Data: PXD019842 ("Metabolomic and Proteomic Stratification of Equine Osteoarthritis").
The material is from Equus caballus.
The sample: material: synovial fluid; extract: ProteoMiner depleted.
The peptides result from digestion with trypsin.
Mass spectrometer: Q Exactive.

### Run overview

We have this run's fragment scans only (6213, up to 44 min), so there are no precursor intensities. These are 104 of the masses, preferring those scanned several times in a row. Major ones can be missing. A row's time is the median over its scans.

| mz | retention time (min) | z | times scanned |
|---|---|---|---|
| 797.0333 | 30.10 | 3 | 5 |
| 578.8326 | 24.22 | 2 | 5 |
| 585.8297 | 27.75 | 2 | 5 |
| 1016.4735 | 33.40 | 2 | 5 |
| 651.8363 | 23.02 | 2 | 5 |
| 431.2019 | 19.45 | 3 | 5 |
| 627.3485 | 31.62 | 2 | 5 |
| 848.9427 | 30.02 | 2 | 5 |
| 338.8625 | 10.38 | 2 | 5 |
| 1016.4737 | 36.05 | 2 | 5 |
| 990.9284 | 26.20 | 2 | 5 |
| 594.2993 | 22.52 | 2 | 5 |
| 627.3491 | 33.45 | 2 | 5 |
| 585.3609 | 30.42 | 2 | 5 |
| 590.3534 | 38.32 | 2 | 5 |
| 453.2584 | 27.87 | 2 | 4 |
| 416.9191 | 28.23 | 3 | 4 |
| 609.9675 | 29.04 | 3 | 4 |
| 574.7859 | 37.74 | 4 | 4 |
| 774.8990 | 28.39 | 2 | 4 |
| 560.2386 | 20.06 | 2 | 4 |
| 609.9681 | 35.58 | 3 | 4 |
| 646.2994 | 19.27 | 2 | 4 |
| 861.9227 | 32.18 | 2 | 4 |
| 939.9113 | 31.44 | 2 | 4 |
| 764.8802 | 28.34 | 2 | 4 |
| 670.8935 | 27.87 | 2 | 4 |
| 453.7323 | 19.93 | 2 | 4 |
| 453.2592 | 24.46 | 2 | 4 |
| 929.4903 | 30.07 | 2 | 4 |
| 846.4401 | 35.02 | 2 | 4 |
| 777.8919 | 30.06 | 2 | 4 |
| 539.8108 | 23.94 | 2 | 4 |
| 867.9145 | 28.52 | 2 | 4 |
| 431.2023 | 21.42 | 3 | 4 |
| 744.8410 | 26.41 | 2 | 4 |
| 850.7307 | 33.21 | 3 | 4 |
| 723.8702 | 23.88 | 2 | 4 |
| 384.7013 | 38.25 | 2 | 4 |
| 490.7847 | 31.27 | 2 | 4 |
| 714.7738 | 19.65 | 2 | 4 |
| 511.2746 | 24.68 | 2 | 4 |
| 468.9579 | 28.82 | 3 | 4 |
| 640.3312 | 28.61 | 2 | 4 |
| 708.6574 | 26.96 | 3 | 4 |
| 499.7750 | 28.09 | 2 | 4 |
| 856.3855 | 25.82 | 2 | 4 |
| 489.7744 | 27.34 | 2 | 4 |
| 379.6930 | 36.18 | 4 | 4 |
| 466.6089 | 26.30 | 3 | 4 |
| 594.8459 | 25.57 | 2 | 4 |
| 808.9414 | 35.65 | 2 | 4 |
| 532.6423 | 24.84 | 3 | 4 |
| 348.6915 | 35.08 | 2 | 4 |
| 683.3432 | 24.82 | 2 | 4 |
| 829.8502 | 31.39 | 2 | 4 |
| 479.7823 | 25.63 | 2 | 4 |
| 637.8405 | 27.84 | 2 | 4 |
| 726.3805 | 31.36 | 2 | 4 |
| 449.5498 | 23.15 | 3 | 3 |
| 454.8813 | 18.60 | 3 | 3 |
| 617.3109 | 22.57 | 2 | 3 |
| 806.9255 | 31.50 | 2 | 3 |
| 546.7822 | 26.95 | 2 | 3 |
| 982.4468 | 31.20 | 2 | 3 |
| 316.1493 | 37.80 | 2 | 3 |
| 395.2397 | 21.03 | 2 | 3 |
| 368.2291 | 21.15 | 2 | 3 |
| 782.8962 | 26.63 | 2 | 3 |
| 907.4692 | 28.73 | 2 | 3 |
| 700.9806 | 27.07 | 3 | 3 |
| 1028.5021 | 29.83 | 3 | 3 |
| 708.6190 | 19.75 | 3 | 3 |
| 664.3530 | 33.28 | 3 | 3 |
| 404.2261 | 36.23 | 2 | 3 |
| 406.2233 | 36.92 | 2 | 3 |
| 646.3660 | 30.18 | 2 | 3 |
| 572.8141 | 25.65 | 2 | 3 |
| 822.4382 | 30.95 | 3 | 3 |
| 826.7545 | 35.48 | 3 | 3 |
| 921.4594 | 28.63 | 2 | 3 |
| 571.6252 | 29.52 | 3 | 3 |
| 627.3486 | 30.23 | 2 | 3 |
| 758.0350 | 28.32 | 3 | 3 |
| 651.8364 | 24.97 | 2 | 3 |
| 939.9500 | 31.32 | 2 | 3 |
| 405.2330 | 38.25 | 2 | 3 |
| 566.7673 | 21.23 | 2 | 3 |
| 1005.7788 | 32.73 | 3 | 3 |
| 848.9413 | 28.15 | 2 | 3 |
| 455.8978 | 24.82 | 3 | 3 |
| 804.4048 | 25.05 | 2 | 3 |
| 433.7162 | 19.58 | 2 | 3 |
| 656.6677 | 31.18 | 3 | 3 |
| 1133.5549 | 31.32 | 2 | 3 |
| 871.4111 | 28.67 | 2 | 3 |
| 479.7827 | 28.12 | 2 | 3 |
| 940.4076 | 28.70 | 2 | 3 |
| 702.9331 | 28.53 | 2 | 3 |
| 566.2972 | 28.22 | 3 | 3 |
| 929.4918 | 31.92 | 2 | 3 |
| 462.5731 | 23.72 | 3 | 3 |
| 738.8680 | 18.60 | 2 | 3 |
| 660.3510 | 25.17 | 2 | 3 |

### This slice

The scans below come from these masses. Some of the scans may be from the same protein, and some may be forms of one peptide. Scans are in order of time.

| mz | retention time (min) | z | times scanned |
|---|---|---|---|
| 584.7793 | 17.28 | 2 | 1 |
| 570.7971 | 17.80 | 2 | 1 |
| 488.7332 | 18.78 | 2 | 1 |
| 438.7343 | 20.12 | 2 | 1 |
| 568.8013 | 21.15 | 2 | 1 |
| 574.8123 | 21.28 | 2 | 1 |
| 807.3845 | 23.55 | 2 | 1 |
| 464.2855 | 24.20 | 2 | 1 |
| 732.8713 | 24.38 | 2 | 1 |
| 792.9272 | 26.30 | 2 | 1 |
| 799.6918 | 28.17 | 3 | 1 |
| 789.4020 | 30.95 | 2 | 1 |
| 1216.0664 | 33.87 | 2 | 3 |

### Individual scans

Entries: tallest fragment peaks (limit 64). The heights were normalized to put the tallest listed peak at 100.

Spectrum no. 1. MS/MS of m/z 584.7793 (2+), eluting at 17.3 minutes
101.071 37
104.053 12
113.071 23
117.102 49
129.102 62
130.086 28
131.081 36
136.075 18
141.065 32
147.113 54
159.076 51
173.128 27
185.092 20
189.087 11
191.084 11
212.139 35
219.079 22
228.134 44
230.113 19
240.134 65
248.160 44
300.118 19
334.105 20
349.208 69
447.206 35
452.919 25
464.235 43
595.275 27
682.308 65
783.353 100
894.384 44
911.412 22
Fragment matches: 147.113 = y1; 248.160 = y2; 349.208 = y3; 464.235 = y4; 595.275 = y5; 682.308 = y6; 783.353 = y7; 911.412 = y8; 159.076 = b2; 129.102 = y1-H2O; 130.086 = y1-NH3; 447.206 = y4-NH3; 894.384 = y8-NH3; 141.065 = b2-H2O; 240.134 = b3-H2O; 131.081 = a2; 189.087 = int. TS; 191.084 = int. SM-CO; 219.079 = int. SM; 228.134 = int. VQ; 230.113 = int. QT; 334.105 = int. SMD; 101.071 = imm. Q; 104.053 = imm. M
Likeliest peptide: GTVQTSMDTTK
Probability correct: 0.99
From: Perilipin-4 (PLIN4, A0A3Q2LFC7)

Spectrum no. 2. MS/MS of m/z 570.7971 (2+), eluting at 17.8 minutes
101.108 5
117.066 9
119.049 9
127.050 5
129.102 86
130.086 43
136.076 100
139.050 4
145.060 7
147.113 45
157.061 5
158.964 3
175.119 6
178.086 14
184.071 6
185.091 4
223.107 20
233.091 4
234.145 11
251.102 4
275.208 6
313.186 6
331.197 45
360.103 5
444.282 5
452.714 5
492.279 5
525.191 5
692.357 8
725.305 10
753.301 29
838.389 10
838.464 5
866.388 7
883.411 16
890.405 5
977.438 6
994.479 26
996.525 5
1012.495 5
Fragment matches: 147.113 = y1; 275.208 = y2; 838.464 = y7; 996.525 = y9; 145.060 = b2; 525.191 = b6; 753.301 = b8; 866.388 = b9; 994.479 = b10; 129.102 = y1-H2O; 130.086 = y1-NH3; 127.050 = b2-H2O; 184.071 = b3-H2O; 117.066 = a2; 725.305 = a8; 838.389 = a9; 101.108 = imm. K
Likeliest peptide: GSGTAEVELKK plus a sodium ion in place of a proton (+21.982 Da), site not determined
Probability correct: 0.90
From: Pyruvate kinase (PKM, A0A3Q2I196)

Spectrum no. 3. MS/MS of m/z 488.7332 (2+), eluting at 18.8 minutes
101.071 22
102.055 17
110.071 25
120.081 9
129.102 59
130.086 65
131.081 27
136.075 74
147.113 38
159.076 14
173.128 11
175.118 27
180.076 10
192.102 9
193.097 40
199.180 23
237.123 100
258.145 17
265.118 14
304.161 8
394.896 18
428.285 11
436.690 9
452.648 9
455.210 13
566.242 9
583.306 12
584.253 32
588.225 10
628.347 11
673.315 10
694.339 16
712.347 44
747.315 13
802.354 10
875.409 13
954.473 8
Fragment matches: 147.113 = y1; 583.306 = y5; 712.347 = y6; 875.409 = y7; 265.118 = b2; 566.242 = b5; 129.102 = y1-H2O; 130.086 = y1-NH3; 694.339 = y6-H2O; 237.123 = a2; 102.055 = imm. E; 136.075 = imm. Y
Likeliest peptide: TYEATLEK and a sodium ion in place of a proton (+21.982 Da), position not fixed by the fragments
Probability correct: 0.90
From: Albumin (ALB, P35747)

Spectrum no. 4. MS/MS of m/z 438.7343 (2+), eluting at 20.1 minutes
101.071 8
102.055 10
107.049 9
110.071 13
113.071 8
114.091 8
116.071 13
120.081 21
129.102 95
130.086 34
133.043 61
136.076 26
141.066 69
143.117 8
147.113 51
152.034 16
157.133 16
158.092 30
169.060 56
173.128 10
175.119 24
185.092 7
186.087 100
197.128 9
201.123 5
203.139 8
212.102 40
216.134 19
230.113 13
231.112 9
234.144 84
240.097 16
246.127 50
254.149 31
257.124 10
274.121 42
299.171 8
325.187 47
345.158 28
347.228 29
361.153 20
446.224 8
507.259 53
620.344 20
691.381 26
Fragment matches: 147.113 = y1; 234.144 = y2; 347.228 = y3; 507.259 = y4; 620.344 = y5; 691.381 = y6; 186.087 = b2; 257.124 = b3; 129.102 = y1-H2O; 130.086 = y1-NH3; 216.134 = y2-H2O; 169.060 = b2-NH3; 240.097 = b3-NH3; 158.092 = a2; 173.128 = int. LS-CO; 201.123 = int. LS; 246.127 = int. LC(+57.02)-CO; 274.121 = int. LC(+57.02); 299.171 = int. NAL; 345.158 = int. ALC(+57.02); 361.153 = int. C(+57.02)LS; 133.043 = imm. C(cam)
Likeliest peptide: ANALC(+57.02)LSK
Probability correct: 0.99
From: Pregnancy zone protein (LOC100061763, F6REX3)

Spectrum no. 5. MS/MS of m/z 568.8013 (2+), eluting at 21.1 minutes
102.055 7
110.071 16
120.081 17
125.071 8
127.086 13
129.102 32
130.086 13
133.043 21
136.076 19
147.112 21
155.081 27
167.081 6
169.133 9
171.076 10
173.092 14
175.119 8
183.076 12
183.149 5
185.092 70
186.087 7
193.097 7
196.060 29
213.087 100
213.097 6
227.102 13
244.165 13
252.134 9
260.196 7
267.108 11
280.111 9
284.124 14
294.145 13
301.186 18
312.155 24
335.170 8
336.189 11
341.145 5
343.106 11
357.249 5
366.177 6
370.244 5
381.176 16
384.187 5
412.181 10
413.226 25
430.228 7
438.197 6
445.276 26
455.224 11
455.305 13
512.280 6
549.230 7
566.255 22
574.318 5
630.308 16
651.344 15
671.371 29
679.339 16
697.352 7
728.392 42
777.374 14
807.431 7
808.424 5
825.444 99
Fragment matches: 147.112 = y1; 260.196 = y2; 445.276 = y4; 574.318 = y5; 671.371 = y6; 336.189 = y6²⁺; 728.392 = y7; 825.444 = y8; 413.226 = y8²⁺; 213.087 = b2; 312.155 = b3; 129.102 = y1-H2O; 130.086 = y1-NH3; 370.244 = y3-H2O; 807.431 = y8-H2O; 808.424 = y8-NH3; 294.145 = b3-H2O; 185.092 = a2; 127.086 = int. PG-CO; 155.081 = int. PG; 186.087 = int. GQ; 227.102 = int. PE; 252.134 = int. PGP; 284.124 = int. GPE; 341.145 = int. GPEG; 381.176 = int. PGPE; 412.181 = int. PEGQ; 438.197 = int. PGPEG; 566.255 = int. PGPEGQ; 102.055 = imm. E
Likeliest peptide: DPVPGPEGQLK
Probability correct: 0.99
From: Nucleobindin-1 (NUCB1, A0A3Q2KN19)

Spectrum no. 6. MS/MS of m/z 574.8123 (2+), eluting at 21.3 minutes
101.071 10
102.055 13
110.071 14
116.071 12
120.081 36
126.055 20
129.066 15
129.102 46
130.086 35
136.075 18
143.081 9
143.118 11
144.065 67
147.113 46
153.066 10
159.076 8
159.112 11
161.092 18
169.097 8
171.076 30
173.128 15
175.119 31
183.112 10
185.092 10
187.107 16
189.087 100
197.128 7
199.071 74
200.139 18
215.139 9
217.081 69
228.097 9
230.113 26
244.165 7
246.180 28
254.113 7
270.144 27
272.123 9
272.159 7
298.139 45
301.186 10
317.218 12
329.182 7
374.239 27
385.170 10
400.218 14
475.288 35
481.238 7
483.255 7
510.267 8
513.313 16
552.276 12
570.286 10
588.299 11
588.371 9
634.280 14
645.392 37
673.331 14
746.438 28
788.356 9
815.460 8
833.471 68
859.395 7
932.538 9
Fragment matches: 147.113 = y1; 246.180 = y2; 317.218 = y3; 374.239 = y4; 475.288 = y5; 588.371 = y6; 645.392 = y7; 746.438 = y8; 833.471 = y9; 932.538 = y10; 217.081 = b2; 129.102 = y1-H2O; 130.086 = y1-NH3; 815.460 = y9-H2O; 199.071 = b2-H2O; 298.139 = b3-H2O; 385.170 = b4-H2O; 189.087 = a2; 101.071 = int. GA-CO; 129.066 = int. GA; 159.076 = int. TG; 159.112 = int. VS-CO; 169.097 = int. VS-H2O; 187.107 = int. VS; 197.128 = int. LT-H2O; 215.139 = int. LT; 230.113 = int. TGA; 272.159 = int. TGL; 329.182 = int. GLTG
Likeliest peptide: DTVSTGLTGAVK
Probability correct: 0.99
From: Perilipin-4 (PLIN4, A0A3Q2LFC7)

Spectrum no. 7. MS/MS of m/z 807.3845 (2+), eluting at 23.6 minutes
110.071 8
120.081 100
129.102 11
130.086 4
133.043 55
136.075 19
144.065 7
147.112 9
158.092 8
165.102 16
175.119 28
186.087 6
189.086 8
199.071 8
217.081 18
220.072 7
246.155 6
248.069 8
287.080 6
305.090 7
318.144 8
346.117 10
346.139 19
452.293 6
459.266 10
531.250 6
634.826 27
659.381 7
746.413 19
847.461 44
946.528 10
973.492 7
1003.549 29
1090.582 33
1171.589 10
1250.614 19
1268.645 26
Fragment matches: 175.119 = y1; 246.155 = y2; 459.266 = y4; 659.381 = y6; 746.413 = y7; 847.461 = y8; 946.528 = y9; 1003.549 = y10; 1090.582 = y11; 1250.614 = y12; 217.081 = b2; 158.092 = y1-NH3; 199.071 = b2-H2O; 346.139 = b3-H2O; 189.086 = a2; 220.072 = int. C(+57.02)S-CO; 248.069 = int. C(+57.02)S; 287.080 = int. C(+57.02)SG-H2O; 305.090 = int. C(+57.02)SG; 120.081 = imm. F; 133.043 = imm. C(cam)
Likeliest peptide: DTFC(+57.02)SGVTSTVNVAR
Probability correct: 0.99
From: Perilipin-4 (PLIN4, A0A3Q2LFC7)

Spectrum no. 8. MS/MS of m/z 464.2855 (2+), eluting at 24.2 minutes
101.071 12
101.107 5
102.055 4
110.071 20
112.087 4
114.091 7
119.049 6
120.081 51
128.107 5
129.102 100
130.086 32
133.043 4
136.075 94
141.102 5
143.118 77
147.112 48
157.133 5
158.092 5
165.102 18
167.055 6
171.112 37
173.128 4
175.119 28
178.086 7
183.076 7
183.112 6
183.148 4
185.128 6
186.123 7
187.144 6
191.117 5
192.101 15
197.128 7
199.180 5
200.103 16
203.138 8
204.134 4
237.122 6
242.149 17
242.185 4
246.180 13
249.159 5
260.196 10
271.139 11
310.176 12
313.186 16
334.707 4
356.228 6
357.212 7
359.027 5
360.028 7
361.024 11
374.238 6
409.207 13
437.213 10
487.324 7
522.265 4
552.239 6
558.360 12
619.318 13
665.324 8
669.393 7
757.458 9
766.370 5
Fragment matches: 147.112 = y1; 246.180 = y2; 374.238 = y3; 487.324 = y4; 558.360 = y5; 757.458 = y7; 171.112 = b2; 242.149 = b3; 129.102 = y1-H2O; 130.086 = y1-NH3; 356.228 = y3-H2O; 357.212 = y3-NH3; 669.393 = y6-NH3; 143.118 = a2; 271.139 = int. AQA; 313.186 = int. LAQ; 101.071 = imm. Q; 101.107 = imm. K
Likeliest peptide: GLAQALQVK
Probability correct: 0.99
From: Fatty acid synthase (FASN, F7DDN1)
Looks chimeric with: YTLDFDR (2+, m/z 465.22): 175.119 = y1; 437.213 = y3; 552.239 = y4; 665.324 = y5; 766.370 = y6

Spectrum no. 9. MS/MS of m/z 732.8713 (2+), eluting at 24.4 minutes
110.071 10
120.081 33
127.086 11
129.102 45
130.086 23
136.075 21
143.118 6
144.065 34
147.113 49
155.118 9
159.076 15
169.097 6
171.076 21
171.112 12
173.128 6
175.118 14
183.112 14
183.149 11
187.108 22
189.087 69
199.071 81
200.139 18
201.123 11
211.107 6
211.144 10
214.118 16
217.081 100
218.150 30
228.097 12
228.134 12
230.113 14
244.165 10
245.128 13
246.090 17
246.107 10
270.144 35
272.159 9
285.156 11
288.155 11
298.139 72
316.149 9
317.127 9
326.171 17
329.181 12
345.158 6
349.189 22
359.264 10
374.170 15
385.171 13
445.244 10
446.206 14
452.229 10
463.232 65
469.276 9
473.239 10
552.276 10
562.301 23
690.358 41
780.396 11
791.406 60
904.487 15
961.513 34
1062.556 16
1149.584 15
Fragment matches: 147.113 = y1; 218.150 = y2; 349.189 = y3; 463.232 = y4; 562.301 = y5; 690.358 = y7; 791.406 = y8; 904.487 = y9; 961.513 = y10; 1062.556 = y11; 1149.584 = y12; 217.081 = b2; 316.149 = b3; 129.102 = y1-H2O; 130.086 = y1-NH3; 200.139 = y2-H2O; 201.123 = y2-NH3; 446.206 = y4-NH3; 199.071 = b2-H2O; 298.139 = b3-H2O; 385.171 = b4-H2O; 189.087 = a2; 288.155 = a3; 143.118 = int. GL-CO; 159.076 = int. TG; 169.097 = int. VS-H2O; 171.112 = int. GL; 187.108 = int. VS; 214.118 = int. VN; 228.097 = int. STG-H2O; 228.134 = int. GAV; 230.113 = int. TGA; 246.090 = int. NM; 246.107 = int. STG; 272.159 = int. TGL; 285.156 = int. AVN; 317.127 = int. NMA; 329.181 = int. GLTG; 345.158 = int. VNM
Likeliest peptide: DTVSTGLTGAVNMAK
Probability correct: 0.99
From: Perilipin-4 (PLIN4, A0A3Q2LFC7)

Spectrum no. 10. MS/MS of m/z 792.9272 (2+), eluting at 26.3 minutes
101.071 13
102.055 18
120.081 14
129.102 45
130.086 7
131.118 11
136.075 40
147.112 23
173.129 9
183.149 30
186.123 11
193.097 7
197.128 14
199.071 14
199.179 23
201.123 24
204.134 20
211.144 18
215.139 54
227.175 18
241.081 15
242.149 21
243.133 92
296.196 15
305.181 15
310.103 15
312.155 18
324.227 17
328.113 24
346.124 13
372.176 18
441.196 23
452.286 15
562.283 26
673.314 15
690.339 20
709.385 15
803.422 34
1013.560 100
Fragment matches: 147.112 = y1; 204.134 = y2; 305.181 = y3; 562.283 = y5; 690.339 = y6; 803.422 = y7; 1013.560 = y9; 243.133 = b2; 372.176 = b3; 129.102 = y1-H2O; 130.086 = y1-NH3; 186.123 = y2-H2O; 673.314 = y6-NH3; 441.196 = b4-H2O; 215.139 = a2; 173.129 = int. SL-CO; 183.149 = int. LP-CO; 199.179 = int. IL-CO; 201.123 = int. SL; 211.144 = int. LP; 227.175 = int. IL; 242.149 = int. LQ; 324.227 = int. LPI; 328.113 = int. EES-H2O; 346.124 = int. EES; 452.286 = int. PILQ; 709.385 = int. PILQQE; 101.071 = imm. Q; 102.055 = imm. E
Likeliest peptide: LEESLPILQQETGK
Probability correct: 0.99
From: Perilipin 3 (PLIN3, A0A9L0SRM1)

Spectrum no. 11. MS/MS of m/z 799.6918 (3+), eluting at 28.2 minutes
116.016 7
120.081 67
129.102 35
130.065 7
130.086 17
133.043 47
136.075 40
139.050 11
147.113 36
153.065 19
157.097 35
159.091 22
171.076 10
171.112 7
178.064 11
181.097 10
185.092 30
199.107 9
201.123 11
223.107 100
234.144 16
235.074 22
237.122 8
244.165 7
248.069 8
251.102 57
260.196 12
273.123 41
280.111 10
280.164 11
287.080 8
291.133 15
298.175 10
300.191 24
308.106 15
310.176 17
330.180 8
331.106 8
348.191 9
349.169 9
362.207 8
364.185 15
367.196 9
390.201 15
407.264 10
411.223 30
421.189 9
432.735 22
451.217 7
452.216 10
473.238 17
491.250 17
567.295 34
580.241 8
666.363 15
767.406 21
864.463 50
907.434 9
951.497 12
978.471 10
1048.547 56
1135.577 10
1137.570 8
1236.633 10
Fragment matches: 147.113 = y1; 260.196 = y2; 407.264 = y3; 567.295 = y4; 666.363 = y5; 767.406 = y6; 864.463 = y7; 432.735 = y7²⁺; 951.497 = y8; 1048.547 = y9; 1135.577 = y10; 1236.633 = y11; 251.102 = b2; 364.185 = b3; 451.217 = b4; 129.102 = y1-H2O; 130.086 = y1-NH3; 580.241 = b5-H2O; 223.107 = a2; 157.097 = int. VG; 171.112 = int. PT-CO; 181.097 = int. PT-H2O; 185.092 = int. SP; 199.107 = int. PT; 201.123 = int. LS; 235.074 = int. SM(+15.99); 248.069 = int. SC(+57.02); 280.111 = int. C(+57.02)F-CO; 280.164 = int. PTV-H2O; 298.175 = int. PTV; 308.106 = int. C(+57.02)F; 421.189 = int. C(+57.02)FL; 120.081 = imm. F; 133.043 = imm. C(cam); 136.075 = imm. Y
Likeliest peptide: SYLSM(+15.99)VGSC(+57.02)C(+57.02)TSPSPTVC(+57.02)FLK
Probability correct: 0.99
From: Vitamin D-binding protein (GC, F6T0P6)

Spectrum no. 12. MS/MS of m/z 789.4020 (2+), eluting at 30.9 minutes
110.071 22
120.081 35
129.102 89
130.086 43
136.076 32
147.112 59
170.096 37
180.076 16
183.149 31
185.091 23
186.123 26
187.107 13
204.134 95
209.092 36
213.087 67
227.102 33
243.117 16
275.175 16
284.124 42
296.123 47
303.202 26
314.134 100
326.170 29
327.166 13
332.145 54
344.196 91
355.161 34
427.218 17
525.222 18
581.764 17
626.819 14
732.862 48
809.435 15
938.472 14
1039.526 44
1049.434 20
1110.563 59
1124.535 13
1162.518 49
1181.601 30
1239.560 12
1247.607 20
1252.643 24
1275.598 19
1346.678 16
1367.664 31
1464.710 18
Fragment matches: 147.112 = y1; 204.134 = y2; 303.202 = y3; 809.435 = y7; 938.472 = y8; 1039.526 = y9; 1110.563 = y10; 1181.601 = y11; 1252.643 = y12; 626.819 = y12²⁺; 1367.664 = y13; 1464.710 = y14; 732.862 = y14²⁺; 326.170 = b3; 1162.518 = b11; 1275.598 = b12; 129.102 = y1-H2O; 130.086 = y1-NH3; 186.123 = y2-H2O; 187.107 = y2-NH3; 183.149 = a2; 1247.607 = a12; 185.091 = int. PD-CO; 213.087 = int. PD; 284.124 = int. PDA; 355.161 = int. PDAA
Likeliest peptide: LPDAAATELEELVGK with a sodium ion in place of a proton (+21.982 Da) (unlocalised)
Probability correct: 0.90
From: Vitamin D-binding protein (GC, F6T0P6)

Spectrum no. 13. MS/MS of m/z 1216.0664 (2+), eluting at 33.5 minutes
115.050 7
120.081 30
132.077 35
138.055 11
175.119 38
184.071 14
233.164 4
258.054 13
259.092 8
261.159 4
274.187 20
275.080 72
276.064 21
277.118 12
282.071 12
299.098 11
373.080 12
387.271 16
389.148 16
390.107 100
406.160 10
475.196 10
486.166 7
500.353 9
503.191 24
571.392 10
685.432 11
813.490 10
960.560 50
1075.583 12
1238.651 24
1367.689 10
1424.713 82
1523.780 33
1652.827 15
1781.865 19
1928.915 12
Fragment matches: 175.119 = y1; 274.187 = y2; 387.271 = y3; 500.353 = y4; 571.392 = y5; 685.432 = y6; 813.490 = y7; 960.560 = y8; 1075.583 = y9; 1238.651 = y10; 1367.689 = y11; 1424.713 = y12; 1523.780 = y13; 1652.827 = y14; 1781.865 = y15; 275.080 = b2; 390.107 = b3; 503.191 = b4; 258.054 = b2-NH3; 373.080 = b3-NH3; 486.166 = b4-NH3; 475.196 = a4; 233.164 = int. LF-CO; 259.092 = int. EE; 261.159 = int. LF; 276.064 = int. C(+57.02)D; 277.118 = int. FE; 389.148 = int. C(+57.02)DL; 406.160 = int. FEE; 120.081 = imm. F
Likeliest peptide: NC(+57.02)DLFEEVGEYDFQNALIVR
Probability correct: 0.99
From: Albumin (ALB, P35747)

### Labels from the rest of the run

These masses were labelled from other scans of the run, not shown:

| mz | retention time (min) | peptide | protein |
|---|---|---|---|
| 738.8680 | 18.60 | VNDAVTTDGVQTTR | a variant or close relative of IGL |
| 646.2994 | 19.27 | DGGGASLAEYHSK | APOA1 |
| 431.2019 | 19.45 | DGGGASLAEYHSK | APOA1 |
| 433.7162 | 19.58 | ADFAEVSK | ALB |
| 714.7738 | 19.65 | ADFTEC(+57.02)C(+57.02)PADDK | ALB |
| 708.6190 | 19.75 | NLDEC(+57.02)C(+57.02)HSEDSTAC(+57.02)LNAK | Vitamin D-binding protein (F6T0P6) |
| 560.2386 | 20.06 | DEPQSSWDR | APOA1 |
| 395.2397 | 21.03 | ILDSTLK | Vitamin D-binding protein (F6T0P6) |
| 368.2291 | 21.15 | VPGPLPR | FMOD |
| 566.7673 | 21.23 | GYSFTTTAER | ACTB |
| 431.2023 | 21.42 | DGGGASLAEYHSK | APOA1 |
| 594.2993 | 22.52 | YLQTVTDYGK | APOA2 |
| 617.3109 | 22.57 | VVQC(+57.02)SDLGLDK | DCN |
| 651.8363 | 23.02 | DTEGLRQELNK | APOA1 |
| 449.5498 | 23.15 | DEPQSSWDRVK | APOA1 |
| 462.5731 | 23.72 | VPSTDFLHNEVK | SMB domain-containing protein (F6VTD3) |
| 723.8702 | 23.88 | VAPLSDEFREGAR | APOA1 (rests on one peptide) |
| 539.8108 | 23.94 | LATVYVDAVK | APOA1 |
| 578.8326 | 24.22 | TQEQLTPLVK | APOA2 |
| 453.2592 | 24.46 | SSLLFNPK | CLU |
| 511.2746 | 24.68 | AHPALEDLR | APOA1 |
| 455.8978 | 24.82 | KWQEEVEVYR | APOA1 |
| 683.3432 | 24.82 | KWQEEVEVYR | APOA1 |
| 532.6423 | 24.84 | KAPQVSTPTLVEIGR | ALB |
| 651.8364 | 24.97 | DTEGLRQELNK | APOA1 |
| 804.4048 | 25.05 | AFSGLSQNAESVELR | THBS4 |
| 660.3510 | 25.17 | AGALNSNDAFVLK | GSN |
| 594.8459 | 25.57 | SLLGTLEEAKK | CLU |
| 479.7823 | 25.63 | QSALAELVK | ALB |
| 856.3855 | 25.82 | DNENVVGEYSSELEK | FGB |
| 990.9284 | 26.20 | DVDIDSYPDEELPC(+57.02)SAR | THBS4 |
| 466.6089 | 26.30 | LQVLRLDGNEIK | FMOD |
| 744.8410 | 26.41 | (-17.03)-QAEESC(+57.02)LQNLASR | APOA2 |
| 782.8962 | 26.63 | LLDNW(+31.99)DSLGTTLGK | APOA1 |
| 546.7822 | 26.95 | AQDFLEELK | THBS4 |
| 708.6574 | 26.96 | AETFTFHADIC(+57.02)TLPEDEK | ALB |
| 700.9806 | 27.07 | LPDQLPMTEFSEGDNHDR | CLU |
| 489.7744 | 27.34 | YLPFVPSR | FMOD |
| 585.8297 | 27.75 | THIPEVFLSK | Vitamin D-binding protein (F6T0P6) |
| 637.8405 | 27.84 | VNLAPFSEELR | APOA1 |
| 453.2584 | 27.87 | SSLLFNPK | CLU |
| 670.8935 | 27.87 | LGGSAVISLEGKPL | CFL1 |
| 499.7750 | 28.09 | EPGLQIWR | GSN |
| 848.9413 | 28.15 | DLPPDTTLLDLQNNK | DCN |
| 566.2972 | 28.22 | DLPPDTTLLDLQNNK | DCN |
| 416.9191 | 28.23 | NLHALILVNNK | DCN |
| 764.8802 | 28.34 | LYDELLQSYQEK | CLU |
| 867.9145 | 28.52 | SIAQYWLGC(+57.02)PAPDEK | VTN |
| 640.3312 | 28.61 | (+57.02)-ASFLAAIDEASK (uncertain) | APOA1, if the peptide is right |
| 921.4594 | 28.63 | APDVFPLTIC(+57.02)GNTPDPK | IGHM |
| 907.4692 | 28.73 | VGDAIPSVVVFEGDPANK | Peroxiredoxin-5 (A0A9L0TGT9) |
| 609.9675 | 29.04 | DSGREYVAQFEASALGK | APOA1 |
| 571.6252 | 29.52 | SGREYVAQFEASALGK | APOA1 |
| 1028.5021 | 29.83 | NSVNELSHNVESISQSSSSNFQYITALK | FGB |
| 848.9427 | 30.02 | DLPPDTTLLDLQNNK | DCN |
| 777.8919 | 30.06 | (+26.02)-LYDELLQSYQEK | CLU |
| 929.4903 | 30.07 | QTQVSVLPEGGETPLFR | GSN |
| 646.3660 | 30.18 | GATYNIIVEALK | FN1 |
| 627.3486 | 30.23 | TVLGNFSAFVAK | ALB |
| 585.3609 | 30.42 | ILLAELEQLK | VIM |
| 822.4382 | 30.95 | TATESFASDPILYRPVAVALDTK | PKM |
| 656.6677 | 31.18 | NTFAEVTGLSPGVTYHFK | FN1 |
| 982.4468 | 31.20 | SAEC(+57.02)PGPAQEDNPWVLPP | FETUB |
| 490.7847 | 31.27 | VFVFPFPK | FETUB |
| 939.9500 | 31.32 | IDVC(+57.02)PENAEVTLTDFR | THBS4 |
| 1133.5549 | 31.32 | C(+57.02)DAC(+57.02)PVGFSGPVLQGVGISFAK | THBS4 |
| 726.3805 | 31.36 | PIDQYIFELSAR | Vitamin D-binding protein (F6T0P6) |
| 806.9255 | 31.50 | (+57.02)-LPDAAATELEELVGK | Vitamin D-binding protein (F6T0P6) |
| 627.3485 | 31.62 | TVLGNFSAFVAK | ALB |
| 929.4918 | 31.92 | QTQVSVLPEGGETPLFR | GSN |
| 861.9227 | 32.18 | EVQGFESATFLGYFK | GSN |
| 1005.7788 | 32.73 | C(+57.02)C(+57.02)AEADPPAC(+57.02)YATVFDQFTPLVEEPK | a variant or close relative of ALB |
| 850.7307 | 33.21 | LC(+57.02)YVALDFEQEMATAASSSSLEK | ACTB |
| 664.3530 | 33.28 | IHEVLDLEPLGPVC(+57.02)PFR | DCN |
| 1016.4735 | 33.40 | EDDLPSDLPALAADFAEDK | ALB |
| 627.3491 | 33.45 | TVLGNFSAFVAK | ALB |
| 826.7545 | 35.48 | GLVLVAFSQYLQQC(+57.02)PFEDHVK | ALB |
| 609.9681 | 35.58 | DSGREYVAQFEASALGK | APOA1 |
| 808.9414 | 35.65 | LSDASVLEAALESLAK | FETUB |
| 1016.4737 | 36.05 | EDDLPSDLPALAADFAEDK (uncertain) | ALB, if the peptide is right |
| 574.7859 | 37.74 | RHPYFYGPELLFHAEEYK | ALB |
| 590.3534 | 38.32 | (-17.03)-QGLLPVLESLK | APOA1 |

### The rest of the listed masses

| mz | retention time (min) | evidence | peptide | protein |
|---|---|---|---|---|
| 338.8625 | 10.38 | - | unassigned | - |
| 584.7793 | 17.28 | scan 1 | GTVQTSMDTTK | PLIN4 |
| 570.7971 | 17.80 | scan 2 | GSGTAEVELKK plus a sodium ion in place of a proton (+21.982 Da), site not determined | PKM |
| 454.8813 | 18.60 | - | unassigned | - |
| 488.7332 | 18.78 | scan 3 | TYEATLEK with a sodium ion in place of a proton (+21.982 Da); the site is not settled | ALB |
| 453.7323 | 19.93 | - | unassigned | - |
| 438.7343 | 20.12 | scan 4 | ANALC(+57.02)LSK | Pregnancy zone protein (F6REX3) |
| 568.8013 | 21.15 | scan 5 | DPVPGPEGQLK | NUCB1 |
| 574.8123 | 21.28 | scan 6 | DTVSTGLTGAVK | PLIN4 |
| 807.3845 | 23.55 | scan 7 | DTFC(+57.02)SGVTSTVNVAR | PLIN4 |
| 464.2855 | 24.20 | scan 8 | GLAQALQVK | FASN |
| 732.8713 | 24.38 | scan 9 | DTVSTGLTGAVNMAK | PLIN4 |
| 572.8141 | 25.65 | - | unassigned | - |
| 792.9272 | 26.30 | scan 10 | LEESLPILQQETGK | PLIN3 |
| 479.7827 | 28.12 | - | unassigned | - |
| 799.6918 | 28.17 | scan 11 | SYLSM(+15.99)VGSC(+57.02)C(+57.02)TSPSPTVC(+57.02)FLK | Vitamin D-binding protein (F6T0P6) |
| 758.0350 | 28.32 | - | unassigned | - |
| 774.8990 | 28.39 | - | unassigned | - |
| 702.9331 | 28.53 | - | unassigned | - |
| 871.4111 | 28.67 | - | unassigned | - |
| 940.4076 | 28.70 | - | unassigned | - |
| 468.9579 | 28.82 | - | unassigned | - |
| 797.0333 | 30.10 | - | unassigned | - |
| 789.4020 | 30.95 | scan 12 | LPDAAATELEELVGK, carrying a sodium ion in place of a proton (+21.982 Da) at an undetermined site | Vitamin D-binding protein (F6T0P6) |
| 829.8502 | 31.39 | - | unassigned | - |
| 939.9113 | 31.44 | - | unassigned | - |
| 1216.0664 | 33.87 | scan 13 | NC(+57.02)DLFEEVGEYDFQNALIVR | ALB |
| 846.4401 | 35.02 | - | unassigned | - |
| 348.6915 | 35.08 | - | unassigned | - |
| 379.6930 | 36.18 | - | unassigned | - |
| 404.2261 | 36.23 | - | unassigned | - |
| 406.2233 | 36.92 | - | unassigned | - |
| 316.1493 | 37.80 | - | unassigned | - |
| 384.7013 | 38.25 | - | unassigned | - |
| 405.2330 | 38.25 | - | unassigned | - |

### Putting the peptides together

- Scans 1, 6, 7 and 9: 4 peptides of Perilipin-4 (PLIN4, A0A3Q2LFC7). These scans cover residues 202-216, 382-392, 796-807 and 1027-1041 of its 1405 residues.
- Scans 3 and 13: 2 peptides of Albumin (ALB, P35747). These scans cover residues 375-382 and 414-433 of its 607 residues.
- Scans 11 and 12: 2 peptides of Vitamin D-binding protein (GC, F6T0P6). These scans cover residues 195-215 and 444-458 of its 488 residues.